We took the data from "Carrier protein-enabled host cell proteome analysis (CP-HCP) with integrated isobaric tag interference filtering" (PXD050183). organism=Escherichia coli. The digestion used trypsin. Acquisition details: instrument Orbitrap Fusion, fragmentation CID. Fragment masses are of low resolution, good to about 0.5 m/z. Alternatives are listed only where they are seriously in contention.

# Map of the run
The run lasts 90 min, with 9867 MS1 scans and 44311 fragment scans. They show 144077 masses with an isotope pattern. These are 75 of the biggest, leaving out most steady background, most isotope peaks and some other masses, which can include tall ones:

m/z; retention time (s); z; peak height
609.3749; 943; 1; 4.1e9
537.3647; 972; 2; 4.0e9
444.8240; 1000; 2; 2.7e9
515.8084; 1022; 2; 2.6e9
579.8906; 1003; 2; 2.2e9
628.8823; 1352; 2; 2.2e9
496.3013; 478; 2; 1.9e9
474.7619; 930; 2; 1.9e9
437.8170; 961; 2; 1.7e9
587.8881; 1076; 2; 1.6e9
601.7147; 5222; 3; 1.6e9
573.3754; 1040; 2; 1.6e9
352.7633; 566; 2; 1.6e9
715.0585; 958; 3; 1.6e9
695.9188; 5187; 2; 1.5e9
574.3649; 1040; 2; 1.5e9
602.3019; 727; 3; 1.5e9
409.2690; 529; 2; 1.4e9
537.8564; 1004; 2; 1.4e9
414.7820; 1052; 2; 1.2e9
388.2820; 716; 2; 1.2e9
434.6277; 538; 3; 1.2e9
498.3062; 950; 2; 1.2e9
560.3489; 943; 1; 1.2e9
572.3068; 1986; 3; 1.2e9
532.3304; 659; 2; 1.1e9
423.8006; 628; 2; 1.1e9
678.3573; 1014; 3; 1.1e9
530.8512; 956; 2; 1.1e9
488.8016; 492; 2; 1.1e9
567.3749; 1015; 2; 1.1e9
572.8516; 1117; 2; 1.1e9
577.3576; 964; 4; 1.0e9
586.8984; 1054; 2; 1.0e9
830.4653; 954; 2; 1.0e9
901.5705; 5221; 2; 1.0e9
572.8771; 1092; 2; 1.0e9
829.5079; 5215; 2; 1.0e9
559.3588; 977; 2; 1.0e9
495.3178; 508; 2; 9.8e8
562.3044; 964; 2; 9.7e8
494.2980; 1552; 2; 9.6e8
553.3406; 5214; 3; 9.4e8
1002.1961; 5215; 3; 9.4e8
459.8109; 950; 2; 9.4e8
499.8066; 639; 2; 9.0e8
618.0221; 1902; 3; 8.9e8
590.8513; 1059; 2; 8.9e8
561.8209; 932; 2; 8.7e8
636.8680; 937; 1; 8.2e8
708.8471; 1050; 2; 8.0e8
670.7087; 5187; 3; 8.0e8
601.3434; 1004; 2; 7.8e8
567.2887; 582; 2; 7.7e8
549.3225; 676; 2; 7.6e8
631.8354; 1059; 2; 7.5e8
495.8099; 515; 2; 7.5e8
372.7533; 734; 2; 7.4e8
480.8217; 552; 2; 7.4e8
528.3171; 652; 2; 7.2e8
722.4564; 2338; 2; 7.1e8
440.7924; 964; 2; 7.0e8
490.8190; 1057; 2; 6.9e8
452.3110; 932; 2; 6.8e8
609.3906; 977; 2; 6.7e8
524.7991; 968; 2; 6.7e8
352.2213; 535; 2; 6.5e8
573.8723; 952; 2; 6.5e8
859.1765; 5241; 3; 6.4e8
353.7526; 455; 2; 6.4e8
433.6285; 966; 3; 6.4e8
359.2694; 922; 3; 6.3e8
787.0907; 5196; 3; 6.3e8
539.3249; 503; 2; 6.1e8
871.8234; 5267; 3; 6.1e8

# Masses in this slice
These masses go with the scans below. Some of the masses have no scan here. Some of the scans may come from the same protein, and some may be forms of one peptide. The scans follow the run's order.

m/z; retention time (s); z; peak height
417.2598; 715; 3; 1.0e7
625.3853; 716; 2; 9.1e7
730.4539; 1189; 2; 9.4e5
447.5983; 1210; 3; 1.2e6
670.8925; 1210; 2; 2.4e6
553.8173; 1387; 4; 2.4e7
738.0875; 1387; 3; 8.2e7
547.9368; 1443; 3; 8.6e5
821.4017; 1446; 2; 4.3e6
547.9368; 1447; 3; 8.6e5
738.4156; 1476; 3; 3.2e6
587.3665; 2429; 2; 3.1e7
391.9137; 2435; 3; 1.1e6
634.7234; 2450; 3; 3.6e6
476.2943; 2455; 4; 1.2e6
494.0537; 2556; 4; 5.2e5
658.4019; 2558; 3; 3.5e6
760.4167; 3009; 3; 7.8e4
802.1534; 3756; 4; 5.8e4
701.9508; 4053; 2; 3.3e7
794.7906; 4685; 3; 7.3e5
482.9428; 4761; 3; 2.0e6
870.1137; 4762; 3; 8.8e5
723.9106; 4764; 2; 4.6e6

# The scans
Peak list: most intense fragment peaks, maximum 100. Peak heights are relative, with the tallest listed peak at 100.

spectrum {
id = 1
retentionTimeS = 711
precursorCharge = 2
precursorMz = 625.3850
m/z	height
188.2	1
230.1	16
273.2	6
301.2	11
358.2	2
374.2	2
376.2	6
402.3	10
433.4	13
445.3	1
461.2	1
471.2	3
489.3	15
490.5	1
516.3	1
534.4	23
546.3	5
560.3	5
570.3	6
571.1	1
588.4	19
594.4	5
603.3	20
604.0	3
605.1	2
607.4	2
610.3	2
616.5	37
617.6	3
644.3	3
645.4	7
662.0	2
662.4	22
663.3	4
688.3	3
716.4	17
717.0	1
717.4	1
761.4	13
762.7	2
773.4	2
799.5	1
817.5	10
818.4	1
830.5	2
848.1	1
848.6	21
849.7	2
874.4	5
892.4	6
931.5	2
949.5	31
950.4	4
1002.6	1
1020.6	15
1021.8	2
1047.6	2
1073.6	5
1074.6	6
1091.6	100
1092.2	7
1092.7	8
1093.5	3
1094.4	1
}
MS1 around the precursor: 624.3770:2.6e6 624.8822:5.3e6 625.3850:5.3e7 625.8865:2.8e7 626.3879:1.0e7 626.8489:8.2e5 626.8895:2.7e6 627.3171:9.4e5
Explained peaks: y1 +K(tmt) (376.2), y2 +G (433.4), y3 +T (534.4), y4 +Q (662.4), y5 +V (761.4), y6 +S (848.6), y7 +T (949.5), b1 +(tmt)-A (301.2), b2 +T (402.3), b3 +S (489.3), b4 +V (588.4), b5 +Q (716.4), b6 +T (817.5), b7 +G (874.4), y1-18 (358.2), y4-18 (644.3), y4-17 (645.4), b3-18 (471.2), b4-18 (570.3), a1 (273.2), a2 (374.2), a4 (560.3), a5 (688.3), prec-18(2+) (616.5), y4 M+1 (663.3), b6 M+1 (818.4), y6 M+1 (849.7), y7 M+1 (950.4)
Matches:
* (tmt)-ATSVQTGK(tmt) (prob. 99%)
Source protein: Glutamate/gamma-aminobutyrate antiporter (gadC, P63235)

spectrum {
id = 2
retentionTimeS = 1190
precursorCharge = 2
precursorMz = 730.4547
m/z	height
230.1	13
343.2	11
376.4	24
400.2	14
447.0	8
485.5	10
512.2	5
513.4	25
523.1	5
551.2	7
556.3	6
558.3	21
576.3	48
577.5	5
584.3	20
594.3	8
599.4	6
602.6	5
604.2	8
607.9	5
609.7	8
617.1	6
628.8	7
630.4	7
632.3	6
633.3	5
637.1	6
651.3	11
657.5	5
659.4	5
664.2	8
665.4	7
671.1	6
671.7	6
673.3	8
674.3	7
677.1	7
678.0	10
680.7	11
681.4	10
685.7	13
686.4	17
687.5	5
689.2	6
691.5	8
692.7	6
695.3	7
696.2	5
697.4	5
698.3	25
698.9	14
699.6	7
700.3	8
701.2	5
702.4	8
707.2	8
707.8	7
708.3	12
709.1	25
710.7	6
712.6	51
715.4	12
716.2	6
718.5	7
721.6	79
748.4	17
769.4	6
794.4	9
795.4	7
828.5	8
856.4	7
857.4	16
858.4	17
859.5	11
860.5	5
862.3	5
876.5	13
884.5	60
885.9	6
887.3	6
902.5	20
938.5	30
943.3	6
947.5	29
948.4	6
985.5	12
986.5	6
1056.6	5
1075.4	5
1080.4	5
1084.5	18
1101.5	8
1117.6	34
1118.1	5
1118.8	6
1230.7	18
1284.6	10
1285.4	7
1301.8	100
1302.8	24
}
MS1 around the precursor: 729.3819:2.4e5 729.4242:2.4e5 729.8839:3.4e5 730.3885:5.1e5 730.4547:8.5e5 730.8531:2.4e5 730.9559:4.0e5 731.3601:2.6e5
Explained peaks: y1 +K(tmt) (376.4), y3 +TV (576.3), y4 +D (691.5), y5 +G (748.4), y6 +Q (876.5), y7 +A (947.5), y9 +GI (1117.6), b1 +(tmt)-L (343.2), b2 +G (400.2), b3 +I (513.4), b4 +A (584.3), b5 +Q (712.6), b6 +G (769.4), b7 +D (884.5), b8 +T (985.5), b9 +V (1084.5), y3-18 (558.3), y4-18 (673.3), b5-17 (695.3), a3 (485.5), a4 (556.3), a7 (856.4), a9 (1056.6), prec-18(2+) (721.6), y3 M+1 (577.5), y7 M+1 (948.4), b8 M+1 (986.5)
Matches:
* (tmt)-LGIAQGDTVK(tmt) (prob. 99%)
Source protein: Formate dehydrogenase-O major subunit (fdoG, P32176)

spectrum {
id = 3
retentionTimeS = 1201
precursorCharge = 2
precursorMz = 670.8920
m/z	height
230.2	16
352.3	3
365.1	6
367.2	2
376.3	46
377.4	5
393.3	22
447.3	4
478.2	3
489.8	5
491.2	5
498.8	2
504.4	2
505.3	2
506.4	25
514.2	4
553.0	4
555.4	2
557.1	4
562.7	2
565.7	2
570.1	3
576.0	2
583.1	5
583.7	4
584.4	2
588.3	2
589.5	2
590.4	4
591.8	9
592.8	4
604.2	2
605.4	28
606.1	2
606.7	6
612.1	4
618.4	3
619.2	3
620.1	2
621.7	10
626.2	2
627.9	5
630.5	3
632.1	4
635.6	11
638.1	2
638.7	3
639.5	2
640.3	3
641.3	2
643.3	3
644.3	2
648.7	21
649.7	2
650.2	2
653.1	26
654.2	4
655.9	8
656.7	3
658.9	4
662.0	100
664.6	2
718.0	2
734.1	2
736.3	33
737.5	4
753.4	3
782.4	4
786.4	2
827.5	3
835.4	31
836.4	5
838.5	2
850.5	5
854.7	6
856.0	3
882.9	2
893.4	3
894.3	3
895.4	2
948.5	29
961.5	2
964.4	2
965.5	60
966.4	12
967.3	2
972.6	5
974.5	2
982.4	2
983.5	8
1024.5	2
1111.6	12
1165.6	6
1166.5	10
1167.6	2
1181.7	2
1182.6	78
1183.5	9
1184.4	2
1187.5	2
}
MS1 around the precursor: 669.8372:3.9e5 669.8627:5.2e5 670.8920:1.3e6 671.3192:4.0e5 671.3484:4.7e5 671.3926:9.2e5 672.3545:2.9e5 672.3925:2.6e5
Explained peaks: y1 +K(tmt) (376.3), y2 +D (491.2), y4 +MN (736.3), y5 +V (835.4), y6 +I (948.5), b1 +(tmt)-Y (393.3), b2 +I (506.4), b5 +VMN (850.5), b6 +D (965.5), a1 (365.1), a2 (478.2), y3 or b3 (605.4), prec-18(2+) (662.0), y1 M+1 (377.4), y4 M+1 (737.5), y5 M+1 (836.4), b6 M+1 (966.4)
Matches:
* (tmt)-YIVMNDK(tmt) (prob. 98%)
Source protein: Glutamate/gamma-aminobutyrate antiporter (gadC, P63235)

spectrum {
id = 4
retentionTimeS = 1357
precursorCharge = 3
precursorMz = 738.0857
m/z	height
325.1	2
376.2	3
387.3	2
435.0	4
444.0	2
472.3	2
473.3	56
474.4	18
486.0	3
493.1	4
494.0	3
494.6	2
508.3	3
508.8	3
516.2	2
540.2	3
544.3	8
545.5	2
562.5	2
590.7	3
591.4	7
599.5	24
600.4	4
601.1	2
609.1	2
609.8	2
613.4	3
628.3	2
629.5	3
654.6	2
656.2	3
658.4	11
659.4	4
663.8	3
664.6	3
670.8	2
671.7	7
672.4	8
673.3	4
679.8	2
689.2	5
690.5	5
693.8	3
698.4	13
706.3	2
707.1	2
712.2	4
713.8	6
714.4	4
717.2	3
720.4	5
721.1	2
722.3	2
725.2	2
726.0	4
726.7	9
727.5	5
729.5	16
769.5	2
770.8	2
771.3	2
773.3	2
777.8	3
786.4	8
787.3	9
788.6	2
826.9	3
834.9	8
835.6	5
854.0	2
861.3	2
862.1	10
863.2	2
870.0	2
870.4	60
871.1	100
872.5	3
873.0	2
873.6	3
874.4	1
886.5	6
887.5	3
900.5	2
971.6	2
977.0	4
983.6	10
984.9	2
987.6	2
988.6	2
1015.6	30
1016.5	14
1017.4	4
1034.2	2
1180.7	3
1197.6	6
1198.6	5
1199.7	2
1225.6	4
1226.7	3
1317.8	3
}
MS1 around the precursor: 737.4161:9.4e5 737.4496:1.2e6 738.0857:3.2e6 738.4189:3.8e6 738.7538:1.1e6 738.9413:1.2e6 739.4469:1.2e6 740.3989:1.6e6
Explained peaks: y1 +K(tmt) (376.2), y2 +P (473.3), y3 +A (544.3), y4 +N (658.4), y5 +Q (786.4), y7 +NS (987.6), y9 +PI (1197.6), y9(2+) (599.5), y10(2+) +E (663.8), y11(2+) +L (720.4), b5 (672.4), b6 +T (773.3), b7 +L (886.5), b8 +E (1015.6), b8(2+) (508.3), b10 +PI (1225.6), b10(2+) (613.4), b12(2+) +NS (713.8), b14(2+) +QN (834.9), b15(2+) +A (870.4), y9-17 (1180.7), y2 M+1 (474.4), y4 M+1 (659.4), b5 M+1 (673.3), b7 M+1 (887.5), y7 M+1 (988.6), b8 M+1 (1016.5), y9 M+1 (1198.6), b10 M+1 (1226.7)
Matches:
* (tmt)-ANTGVTLEPINSQNAPK(tmt) (prob. 99%)
Source protein: Glutamate/gamma-aminobutyrate antiporter (gadC, P63235)

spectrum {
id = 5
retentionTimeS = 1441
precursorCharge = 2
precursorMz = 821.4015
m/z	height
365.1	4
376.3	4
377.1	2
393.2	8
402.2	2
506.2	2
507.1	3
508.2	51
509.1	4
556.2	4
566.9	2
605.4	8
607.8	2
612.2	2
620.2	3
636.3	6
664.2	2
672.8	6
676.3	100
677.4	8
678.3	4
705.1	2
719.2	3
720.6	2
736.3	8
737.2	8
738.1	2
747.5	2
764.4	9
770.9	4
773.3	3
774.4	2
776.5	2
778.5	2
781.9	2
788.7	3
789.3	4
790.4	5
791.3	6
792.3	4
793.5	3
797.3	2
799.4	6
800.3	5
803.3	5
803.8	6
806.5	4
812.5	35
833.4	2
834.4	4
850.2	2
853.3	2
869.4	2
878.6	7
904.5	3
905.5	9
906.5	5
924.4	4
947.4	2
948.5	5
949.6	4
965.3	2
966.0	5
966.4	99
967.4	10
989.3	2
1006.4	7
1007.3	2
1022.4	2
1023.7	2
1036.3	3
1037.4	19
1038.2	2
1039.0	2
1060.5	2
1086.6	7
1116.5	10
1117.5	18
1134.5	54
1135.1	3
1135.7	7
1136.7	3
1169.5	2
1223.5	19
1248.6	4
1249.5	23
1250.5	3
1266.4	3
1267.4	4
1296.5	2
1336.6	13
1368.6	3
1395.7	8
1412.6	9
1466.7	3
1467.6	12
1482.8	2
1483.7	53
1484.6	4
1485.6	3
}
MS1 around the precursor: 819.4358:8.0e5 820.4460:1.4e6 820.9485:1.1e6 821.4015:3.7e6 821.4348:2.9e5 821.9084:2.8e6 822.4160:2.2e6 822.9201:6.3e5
Explained peaks: y4 (605.4), y5 +A (676.3), y6 +D (791.3), y8 +QS (1006.4), y9 +Q (1134.5), y10 +D (1249.5), b1 +(tmt)-Y (393.2), b2 +D (508.2), b3 +Q (636.3), b4 +Q (764.4), b6 +SD (966.4), b7 +A (1037.4), b8 +W (1223.5), b9 +I (1336.6), b10 +M (1467.6), y3-17 (402.2), y6-18 (773.3), y9-18 (1116.5), y9-17 (1117.5), b5-18 (833.4), b5-17 (834.4), a1 (365.1), a4 (736.3), prec-18(2+) (812.5), b2 M+1 (509.1), y5 M+1 (677.4), y6 M+1 (792.3), b6 M+1 (967.4), y8 M+1 (1007.3), b7 M+1 (1038.2), y10 M+1 (1250.5)
Matches:
* (tmt)-YDQQSDAWIMR (prob. 99%)
Source protein: Uncharacterized protein YebV (yebV, P64503)

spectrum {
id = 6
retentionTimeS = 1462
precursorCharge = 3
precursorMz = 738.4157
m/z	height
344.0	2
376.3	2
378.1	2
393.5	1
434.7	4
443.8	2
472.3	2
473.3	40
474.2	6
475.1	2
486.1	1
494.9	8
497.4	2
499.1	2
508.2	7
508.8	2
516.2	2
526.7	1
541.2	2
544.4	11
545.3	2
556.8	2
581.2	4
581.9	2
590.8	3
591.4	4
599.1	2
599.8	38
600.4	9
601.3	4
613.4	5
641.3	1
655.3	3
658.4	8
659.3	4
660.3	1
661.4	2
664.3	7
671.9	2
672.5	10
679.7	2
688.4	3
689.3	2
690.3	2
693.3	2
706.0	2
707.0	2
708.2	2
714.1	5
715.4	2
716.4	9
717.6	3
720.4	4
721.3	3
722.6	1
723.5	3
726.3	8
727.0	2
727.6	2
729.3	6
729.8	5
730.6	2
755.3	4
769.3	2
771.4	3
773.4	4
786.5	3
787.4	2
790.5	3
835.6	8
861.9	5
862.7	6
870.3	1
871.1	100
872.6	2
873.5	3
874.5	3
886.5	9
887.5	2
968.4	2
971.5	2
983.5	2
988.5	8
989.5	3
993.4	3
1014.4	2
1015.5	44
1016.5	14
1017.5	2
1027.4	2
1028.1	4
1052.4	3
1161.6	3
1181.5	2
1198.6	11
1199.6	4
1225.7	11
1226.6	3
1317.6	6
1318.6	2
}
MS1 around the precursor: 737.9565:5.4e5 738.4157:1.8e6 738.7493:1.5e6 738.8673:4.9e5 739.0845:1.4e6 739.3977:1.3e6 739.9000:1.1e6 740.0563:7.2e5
Explained peaks: y1 +K(tmt) (376.3), y2 +P (473.3), y3 +A (544.4), y4 +N (658.4), y5 +Q (786.5), y6 +S (873.5), y7 +N(deam) (988.5), y9 +PI (1198.6), y9(2+) (599.8), y10(2+) +E (664.3), y12(2+) +TL (771.4), b5 (672.5), b6 +T (773.4), b7 +L (886.5), b8 +E (1015.5), b8(2+) (508.2), b10 +PI (1225.7), b14(2+) (835.6), b15(2+) +A (871.1), y7-17 (971.5), y2 M+1 (474.2), y3 M+1 (545.3), y4 M+1 (659.3), y5 M+1 (787.4), b7 M+1 (887.5), y7 M+1 (989.5), b8 M+1 (1016.5), y9 M+1 (1199.6), b10 M+1 (1226.6)
Matches:
* (tmt)-ANTGVTLEPIN(deam)SQNAPK(tmt) (prob. 45%)
* (tmt)-ANTGVTLEPINSQ(deam)NAPK(tmt) (prob. 35%)
* (tmt)-ANTGVTLEPINSQN(deam)APK(tmt) (prob. 20%)
Source protein: Glutamate/gamma-aminobutyrate antiporter (gadC, P63235)

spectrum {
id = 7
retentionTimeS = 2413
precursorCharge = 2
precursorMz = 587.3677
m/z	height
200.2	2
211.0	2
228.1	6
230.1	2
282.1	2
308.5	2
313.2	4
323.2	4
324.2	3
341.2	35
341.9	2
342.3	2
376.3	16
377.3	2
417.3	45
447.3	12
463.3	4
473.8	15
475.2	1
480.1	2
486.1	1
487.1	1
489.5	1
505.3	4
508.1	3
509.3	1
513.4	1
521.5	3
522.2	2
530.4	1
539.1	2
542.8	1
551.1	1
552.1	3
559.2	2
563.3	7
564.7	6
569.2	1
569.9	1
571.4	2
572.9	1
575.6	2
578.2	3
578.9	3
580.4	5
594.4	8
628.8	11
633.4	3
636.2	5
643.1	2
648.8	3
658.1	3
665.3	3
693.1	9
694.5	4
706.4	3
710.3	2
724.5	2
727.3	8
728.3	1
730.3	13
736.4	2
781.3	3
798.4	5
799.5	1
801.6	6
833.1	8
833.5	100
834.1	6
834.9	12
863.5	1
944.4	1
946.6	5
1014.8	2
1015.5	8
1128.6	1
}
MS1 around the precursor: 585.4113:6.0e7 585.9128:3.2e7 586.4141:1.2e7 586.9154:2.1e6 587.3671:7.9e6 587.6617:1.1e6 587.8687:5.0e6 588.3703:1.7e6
Explained peaks: y1 +K(tmt) (376.3), y2 +A (447.3), y3 +F (594.4), y4 +A (665.3), y6 +PA (833.5), y6(2+) (417.3), y7 +L (946.6), y7(2+) (473.8), b2 +NL (228.1), b3 +L (341.2), b6 +PAA (580.4), b7 +F (727.3), b8 +A (798.4), b3-18 (323.2), b6-17 (563.3), b7-17 (710.3), a3 (313.2), y1 M+1 (377.3), b7 M+1 (728.3), b8 M+1 (799.5)
Matches:
* NLLPAAFAK(tmt) (prob. 99%)
Source protein: Glutamate/gamma-aminobutyrate antiporter (gadC, P63235)

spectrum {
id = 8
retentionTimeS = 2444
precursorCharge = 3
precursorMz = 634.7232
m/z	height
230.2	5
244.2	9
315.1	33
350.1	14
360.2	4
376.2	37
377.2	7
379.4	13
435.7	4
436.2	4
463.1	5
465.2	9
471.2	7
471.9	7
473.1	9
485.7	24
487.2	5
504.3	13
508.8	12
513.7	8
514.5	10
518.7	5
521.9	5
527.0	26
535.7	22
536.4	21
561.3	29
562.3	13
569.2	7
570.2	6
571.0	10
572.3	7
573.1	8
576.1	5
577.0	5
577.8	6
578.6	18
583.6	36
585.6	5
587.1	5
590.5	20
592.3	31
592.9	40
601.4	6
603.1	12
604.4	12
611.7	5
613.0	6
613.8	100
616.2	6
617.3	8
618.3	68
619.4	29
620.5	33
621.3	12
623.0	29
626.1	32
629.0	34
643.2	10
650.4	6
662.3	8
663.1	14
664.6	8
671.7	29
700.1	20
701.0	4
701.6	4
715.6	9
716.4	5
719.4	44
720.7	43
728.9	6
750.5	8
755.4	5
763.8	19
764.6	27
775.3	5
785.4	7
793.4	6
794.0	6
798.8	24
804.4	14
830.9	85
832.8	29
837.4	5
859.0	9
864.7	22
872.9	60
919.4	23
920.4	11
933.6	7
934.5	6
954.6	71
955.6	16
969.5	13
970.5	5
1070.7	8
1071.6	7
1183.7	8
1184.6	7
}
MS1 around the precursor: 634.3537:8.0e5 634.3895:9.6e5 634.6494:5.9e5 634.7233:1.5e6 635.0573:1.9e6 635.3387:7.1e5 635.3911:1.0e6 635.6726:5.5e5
Explained peaks: y1 +K(tmt) (376.2), y2 +Q (504.3), y3 +G (561.3), y4 +G (618.3), y5 +T (719.4), y5(2+) (360.2), y7 +TL (933.6), b4(2+) (379.4), b6 +LV (969.5), b6(2+) (485.7), b7 +T (1070.7), b7(2+) (535.7), b8 +L (1183.7), b8(2+) (592.3), b11(2+) +TGG (700.1), b12(2+) +Q (763.8), b7-18(2+) (527.0), b8-18(2+) (583.6), a2 (471.2), a1 or b3(2+) (315.1), prec-18(3+) (629.0), y1 M+1 (377.2), y3 M+1 (562.3), y4 M+1 (619.4), b6 M+1 (970.5), b8 M+1 (1184.6)
Matches:
* (tmt)-LREELVTLTGGQK(tmt) (prob. 99%)
Source protein: Oxygen-insensitive NADPH nitroreductase (nfsA, P17117)

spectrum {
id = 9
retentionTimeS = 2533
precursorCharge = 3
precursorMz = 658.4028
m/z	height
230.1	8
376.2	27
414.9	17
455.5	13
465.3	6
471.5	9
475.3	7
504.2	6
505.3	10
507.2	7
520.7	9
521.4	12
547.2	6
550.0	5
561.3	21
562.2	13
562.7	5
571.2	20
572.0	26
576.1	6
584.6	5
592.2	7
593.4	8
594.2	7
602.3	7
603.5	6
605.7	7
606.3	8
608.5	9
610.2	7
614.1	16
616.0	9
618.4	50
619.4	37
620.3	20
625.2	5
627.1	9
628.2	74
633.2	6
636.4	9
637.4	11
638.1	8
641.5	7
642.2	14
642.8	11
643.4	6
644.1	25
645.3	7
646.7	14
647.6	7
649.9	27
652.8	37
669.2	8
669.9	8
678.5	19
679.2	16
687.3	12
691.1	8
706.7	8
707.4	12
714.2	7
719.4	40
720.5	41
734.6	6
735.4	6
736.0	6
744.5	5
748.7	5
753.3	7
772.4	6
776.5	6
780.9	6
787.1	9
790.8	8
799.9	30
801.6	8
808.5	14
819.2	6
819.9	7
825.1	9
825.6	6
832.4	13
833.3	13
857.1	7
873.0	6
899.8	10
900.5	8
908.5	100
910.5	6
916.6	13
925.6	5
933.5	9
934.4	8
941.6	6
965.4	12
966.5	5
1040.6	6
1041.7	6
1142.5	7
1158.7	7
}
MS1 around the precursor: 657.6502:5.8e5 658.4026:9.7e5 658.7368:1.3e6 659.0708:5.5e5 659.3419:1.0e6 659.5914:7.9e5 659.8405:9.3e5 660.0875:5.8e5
Against scan 8, this peptide measures about 71.04 Da heavier. Recurring here: that scan's y1, y2, y3, y4, y5 and y7. Shifted by that mass, divided by the ion's charge: scan 8's b4(2+) to 414.9 (b5(2+) here), b6 to 1040.6 (b7 here), b7(2+) to 571.2 (b8(2+) here), b8(2+) to 628.2 (b9(2+) here).
Explained peaks: y1 +K(tmt) (376.2), y2 +Q (504.2), y3 +G (561.3), y4 +G (618.4), y5 +T (719.4), y6 +L (832.4), y7 +T (933.5), y10(2+) +ELV (638.1), b5(2+) (414.9), b6 +L (941.6), b6(2+) (471.5), b7 +V (1040.6), b8(2+) +T (571.2), b9(2+) +L (628.2), b10(2+) +T (678.5), b11(2+) +G (707.4), b13(2+) +GQ (799.9), b7(2+) or y12(3+) (520.7), prec-18(3+) (652.8)
Matches:
* (tmt)-ALREELVTLTGGQK(tmt) (prob. 99%)
Source protein: Oxygen-insensitive NADPH nitroreductase (nfsA, P17117)

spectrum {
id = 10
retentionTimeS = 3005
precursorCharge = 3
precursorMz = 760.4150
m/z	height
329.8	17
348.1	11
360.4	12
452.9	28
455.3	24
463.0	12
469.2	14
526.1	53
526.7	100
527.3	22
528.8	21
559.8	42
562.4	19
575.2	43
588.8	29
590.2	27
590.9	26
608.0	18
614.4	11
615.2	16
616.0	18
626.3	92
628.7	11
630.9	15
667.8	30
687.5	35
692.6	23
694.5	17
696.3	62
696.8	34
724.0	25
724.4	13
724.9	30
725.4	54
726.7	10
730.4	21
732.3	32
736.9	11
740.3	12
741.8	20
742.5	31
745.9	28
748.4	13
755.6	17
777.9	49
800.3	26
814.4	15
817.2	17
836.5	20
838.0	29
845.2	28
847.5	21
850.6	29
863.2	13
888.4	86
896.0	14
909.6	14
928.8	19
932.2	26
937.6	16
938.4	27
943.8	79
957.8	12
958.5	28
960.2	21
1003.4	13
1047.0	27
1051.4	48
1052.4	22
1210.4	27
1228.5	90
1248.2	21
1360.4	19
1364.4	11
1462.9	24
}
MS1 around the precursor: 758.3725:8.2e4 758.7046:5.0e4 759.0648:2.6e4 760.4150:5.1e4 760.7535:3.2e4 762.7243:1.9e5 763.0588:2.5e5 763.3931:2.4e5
Explained peaks: y3 +YSK(tmt) (626.3), y4 +V (725.4), y5 +Y (888.4), y6 +D (1003.4), y8 +PQ (1228.5), y8(2+) (615.2), y10(2+) +HN (740.3), b4 (590.2), b6 +PL (800.3), b7 +H (937.6), b7(2+) (469.2), b8 +N (1051.4), b8(2+) (526.7), b9(2+) +P (575.2), b11(2+) +QD (696.3), b12(2+) +Y (777.9), y12-18(2+) (836.5), b8 M+1 (1052.4)
Matches:
* (tmt)-VGGFPLHNPQDYVYSK(tmt) (prob. 99%)
Source protein: Probable deoxycholate-binding periplasmic protein YgiS (ygiS, Q46863)

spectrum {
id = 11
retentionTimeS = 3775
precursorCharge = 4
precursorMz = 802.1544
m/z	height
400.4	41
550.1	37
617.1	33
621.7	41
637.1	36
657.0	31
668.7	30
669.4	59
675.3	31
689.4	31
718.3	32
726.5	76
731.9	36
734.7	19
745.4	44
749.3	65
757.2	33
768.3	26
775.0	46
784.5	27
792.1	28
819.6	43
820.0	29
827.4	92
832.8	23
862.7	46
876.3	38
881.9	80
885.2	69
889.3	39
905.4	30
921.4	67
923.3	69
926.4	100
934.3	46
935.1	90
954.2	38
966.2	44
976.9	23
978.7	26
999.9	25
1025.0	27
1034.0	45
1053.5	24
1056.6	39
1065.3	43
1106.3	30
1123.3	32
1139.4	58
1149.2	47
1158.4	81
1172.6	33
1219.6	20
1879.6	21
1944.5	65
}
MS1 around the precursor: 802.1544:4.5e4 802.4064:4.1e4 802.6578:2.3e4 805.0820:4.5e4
Explained peaks: -
Matches: no confident match

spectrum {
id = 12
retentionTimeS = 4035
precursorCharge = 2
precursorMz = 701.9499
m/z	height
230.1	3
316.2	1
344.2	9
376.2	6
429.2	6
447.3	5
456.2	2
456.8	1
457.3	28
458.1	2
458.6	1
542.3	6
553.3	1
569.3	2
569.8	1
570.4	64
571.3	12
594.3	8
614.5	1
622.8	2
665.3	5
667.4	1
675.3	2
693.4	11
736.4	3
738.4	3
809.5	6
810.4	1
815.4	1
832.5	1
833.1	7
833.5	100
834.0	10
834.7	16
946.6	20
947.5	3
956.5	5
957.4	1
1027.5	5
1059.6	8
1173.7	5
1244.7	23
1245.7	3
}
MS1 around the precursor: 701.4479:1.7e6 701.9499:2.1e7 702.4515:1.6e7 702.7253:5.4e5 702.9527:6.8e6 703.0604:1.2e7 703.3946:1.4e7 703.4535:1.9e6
Relative to scan 7, this peptide measures about 229.16 Da heavier. The peaks in common include that scan's y1, y2, y3, y4, y6 and y7. Moved by the same mass: that scan's b2 to 457.3, b3 to 570.4, b6 to 809.5, b7 to 956.5, b8 to 1027.5.
Explained peaks: y1 +K(tmt) (376.2), y2 +A (447.3), y3 +F (594.3), y4 +A (665.3), y5 +A (736.4), y6 +P (833.5), y7 +L (946.6), y8 +L (1059.6), b1 +(tmt)-N (344.2), b2 +L (457.3), b3 +L (570.4), b4 +P (667.4), b5 +A (738.4), b6 +A (809.5), b7 +F (956.5), b8 +A (1027.5), b3-17 (553.3), a1 (316.2), a3 (542.3), b2 M+1 (458.1), b3 M+1 (571.3), b6 M+1 (810.4), y7 M+1 (947.5), b7 M+1 (957.4)
Matches:
* (tmt)-NLLPAAFAK(tmt) (prob. 99%)
Source protein: Glutamate/gamma-aminobutyrate antiporter (gadC, P63235)

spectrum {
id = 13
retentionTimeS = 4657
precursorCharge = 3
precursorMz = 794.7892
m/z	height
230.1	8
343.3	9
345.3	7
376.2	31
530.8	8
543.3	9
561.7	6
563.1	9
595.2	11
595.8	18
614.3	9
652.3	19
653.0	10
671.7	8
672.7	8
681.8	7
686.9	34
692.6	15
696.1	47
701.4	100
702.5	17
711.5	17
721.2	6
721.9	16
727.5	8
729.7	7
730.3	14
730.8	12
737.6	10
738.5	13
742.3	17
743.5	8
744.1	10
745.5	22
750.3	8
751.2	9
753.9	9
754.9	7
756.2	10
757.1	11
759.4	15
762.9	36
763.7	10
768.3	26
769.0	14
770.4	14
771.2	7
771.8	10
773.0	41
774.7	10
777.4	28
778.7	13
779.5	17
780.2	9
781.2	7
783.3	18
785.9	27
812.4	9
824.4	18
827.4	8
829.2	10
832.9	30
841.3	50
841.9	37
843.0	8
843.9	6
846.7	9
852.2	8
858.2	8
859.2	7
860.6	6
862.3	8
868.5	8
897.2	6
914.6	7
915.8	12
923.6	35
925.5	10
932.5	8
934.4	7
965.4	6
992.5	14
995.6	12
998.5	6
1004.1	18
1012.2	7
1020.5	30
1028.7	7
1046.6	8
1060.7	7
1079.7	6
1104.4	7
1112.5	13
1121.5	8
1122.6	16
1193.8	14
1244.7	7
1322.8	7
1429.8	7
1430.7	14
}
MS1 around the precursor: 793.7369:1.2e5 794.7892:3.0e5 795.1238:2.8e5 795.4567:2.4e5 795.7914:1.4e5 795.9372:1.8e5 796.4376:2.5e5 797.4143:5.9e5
Explained peaks: y1 +K(tmt) (376.2), y4 +PLD (701.4), y6 +YQ (992.5), y10(2+) (730.3), y16(2+) (1020.5), b1 +(tmt)-L (343.3), b5 (711.5), b6 +L (824.4), b7 +V (923.6), b8 +H (1060.7), b8(2+) (530.8), b10(2+) +EN (652.3), b11(2+) +S (696.1), b12(2+) +Y (777.4), b13(2+) +Q (841.3), b16(2+) +PLD (1004.1), y12-18(2+) (827.4), b11-18(2+) (686.9), b9(2+) or y13(3+) (595.8), b13-18(2+) or b13-17(2+) (832.9), y4 M+1 (702.5)
Matches:
* (tmt)-LPASILVHENSYQPLDK(tmt) (prob. 99%)
Source protein: Oxygen-insensitive NADPH nitroreductase (nfsA, P17117)

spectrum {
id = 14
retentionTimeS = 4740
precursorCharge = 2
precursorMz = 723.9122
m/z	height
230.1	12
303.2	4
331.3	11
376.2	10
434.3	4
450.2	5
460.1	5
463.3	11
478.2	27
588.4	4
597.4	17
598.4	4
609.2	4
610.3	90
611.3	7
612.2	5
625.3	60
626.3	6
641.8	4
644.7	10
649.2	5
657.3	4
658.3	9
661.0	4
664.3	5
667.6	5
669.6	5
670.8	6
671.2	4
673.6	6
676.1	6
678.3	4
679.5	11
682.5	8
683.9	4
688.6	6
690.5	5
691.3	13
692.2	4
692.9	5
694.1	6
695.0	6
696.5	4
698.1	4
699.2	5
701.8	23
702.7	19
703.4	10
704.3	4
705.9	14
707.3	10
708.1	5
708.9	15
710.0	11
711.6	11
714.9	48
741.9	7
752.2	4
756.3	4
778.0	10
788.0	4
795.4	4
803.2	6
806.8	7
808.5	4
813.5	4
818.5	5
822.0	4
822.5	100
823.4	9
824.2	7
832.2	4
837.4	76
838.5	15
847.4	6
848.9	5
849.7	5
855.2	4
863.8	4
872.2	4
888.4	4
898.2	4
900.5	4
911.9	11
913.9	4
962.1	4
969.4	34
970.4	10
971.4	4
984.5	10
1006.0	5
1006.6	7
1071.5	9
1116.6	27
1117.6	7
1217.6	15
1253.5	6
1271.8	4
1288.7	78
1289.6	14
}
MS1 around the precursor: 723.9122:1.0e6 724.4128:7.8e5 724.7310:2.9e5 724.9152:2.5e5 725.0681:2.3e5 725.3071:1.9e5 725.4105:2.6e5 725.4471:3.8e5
Explained peaks: y1 +K(tmt) (376.2), y2 +S (463.3), y3 +F (610.3), y5 +PD (822.5), y6 +F (969.4), y7 +F (1116.6), b1 +(tmt)-T (331.3), b2 +F (478.2), b3 +F (625.3), b5 +PD (837.4), b6 +F (984.5), b7 +S (1071.5), y4-18 (707.3), a1 (303.2), a2 (450.2), a3 (597.4), prec-18(2+) (714.9), y3 M+1 (611.3), b3 M+1 (626.3), y5 M+1 (823.4), b5 M+1 (838.5), y6 M+1 (970.4), y7 M+1 (1117.6)
Matches:
* (tmt)-TFFPDFSK(tmt) (prob. 98%)
Source protein: Glutamate/gamma-aminobutyrate antiporter (gadC, P63235)

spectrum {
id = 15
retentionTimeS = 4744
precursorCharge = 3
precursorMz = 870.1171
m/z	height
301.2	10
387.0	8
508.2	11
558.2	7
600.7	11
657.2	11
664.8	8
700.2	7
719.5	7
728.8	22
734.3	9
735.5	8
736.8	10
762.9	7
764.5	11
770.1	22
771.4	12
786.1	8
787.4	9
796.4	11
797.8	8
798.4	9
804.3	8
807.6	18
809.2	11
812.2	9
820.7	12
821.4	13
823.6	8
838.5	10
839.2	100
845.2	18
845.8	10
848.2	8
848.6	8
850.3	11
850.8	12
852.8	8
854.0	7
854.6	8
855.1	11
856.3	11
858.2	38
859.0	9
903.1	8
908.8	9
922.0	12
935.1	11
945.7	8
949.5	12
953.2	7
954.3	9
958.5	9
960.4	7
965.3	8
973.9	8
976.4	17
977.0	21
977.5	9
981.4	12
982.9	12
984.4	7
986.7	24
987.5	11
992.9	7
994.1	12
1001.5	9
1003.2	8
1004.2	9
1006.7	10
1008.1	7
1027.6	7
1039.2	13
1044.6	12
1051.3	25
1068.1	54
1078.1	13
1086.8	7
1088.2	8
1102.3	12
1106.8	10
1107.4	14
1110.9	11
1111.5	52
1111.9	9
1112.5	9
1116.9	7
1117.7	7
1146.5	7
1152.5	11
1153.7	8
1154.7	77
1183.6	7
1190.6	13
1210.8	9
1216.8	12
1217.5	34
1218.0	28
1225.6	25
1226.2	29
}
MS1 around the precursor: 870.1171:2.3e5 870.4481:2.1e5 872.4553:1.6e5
Explained peaks: y4 (508.2), y9 (1152.5), y12(2+) +WQQ (797.8), y17(2+) (1154.7), b1 +(tmt)-A (301.2), b5 (657.2), b8(2+) +K(tmt)WQ (664.8), b9(2+) +Q (728.8), b12(2+) +ISW (922.0), b13(2+) +E (986.7), b14(2+) +E (1051.3), b15(2+) +A (1086.8), b17(2+) +FD (1217.5), b7-17 (1183.6), y9 M+1 (1153.7)
Matches:
* (tmt)-APGSDK(tmt)WQQISWEEAFDR (prob. 90%)
Source protein: Formate dehydrogenase-O major subunit (fdoG, P32176)

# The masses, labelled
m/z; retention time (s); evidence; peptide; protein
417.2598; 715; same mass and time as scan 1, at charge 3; (tmt)-ATSVQTGK(tmt); gadC
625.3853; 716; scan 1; (tmt)-ATSVQTGK(tmt); gadC
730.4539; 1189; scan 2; (tmt)-LGIAQGDTVK(tmt); fdoG
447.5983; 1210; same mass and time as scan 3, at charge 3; (tmt)-YIVMNDK(tmt); gadC
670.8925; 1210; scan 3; (tmt)-YIVMNDK(tmt); gadC
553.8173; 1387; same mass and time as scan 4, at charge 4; (tmt)-ANTGVTLEPINSQNAPK(tmt); gadC
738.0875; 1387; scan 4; (tmt)-ANTGVTLEPINSQNAPK(tmt); gadC
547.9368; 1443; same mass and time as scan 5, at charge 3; (tmt)-YDQQSDAWIMR; yebV
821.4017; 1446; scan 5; (tmt)-YDQQSDAWIMR; yebV
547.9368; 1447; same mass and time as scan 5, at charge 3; (tmt)-YDQQSDAWIMR; yebV
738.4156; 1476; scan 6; (tmt)-ANTGVTLEPIN(deam)SQNAPK(tmt) (site uncertain); gadC
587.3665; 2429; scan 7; NLLPAAFAK(tmt); gadC
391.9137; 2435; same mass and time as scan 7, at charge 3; NLLPAAFAK(tmt); gadC
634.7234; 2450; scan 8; (tmt)-LREELVTLTGGQK(tmt); nfsA
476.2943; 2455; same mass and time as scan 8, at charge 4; (tmt)-LREELVTLTGGQK(tmt); nfsA
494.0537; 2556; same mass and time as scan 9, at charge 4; (tmt)-ALREELVTLTGGQK(tmt); nfsA
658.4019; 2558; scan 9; (tmt)-ALREELVTLTGGQK(tmt); nfsA
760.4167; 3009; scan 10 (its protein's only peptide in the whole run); (tmt)-VGGFPLHNPQDYVYSK(tmt); ygiS (rests on one peptide)
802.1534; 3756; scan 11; no label; -
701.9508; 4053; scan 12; (tmt)-NLLPAAFAK(tmt); gadC
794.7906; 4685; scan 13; (tmt)-LPASILVHENSYQPLDK(tmt); nfsA
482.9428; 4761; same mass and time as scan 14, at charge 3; (tmt)-TFFPDFSK(tmt); gadC
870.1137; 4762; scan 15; (tmt)-APGSDK(tmt)WQQISWEEAFDR; fdoG
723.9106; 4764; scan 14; (tmt)-TFFPDFSK(tmt); gadC

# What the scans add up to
- Scans 1, 3, 4, 6, 7, 12 and 14: 5 peptides of Glutamate/gamma-aminobutyrate antiporter (gadC, P63235). These scans cover residues 2-9, 193-200, 323-331, 473-489 and 503-509 of its 511 residues.
- Scans 2 and 15: 2 peptides of Formate dehydrogenase-O major subunit (fdoG, P32176). These scans cover residues 115-132 and 931-940 of its 1016 residues.
- Scans 8, 9 and 13: 3 peptides of Oxygen-insensitive NADPH nitroreductase (nfsA, P17117). These scans cover residues 55-68 and 170-186 of its 240 residues.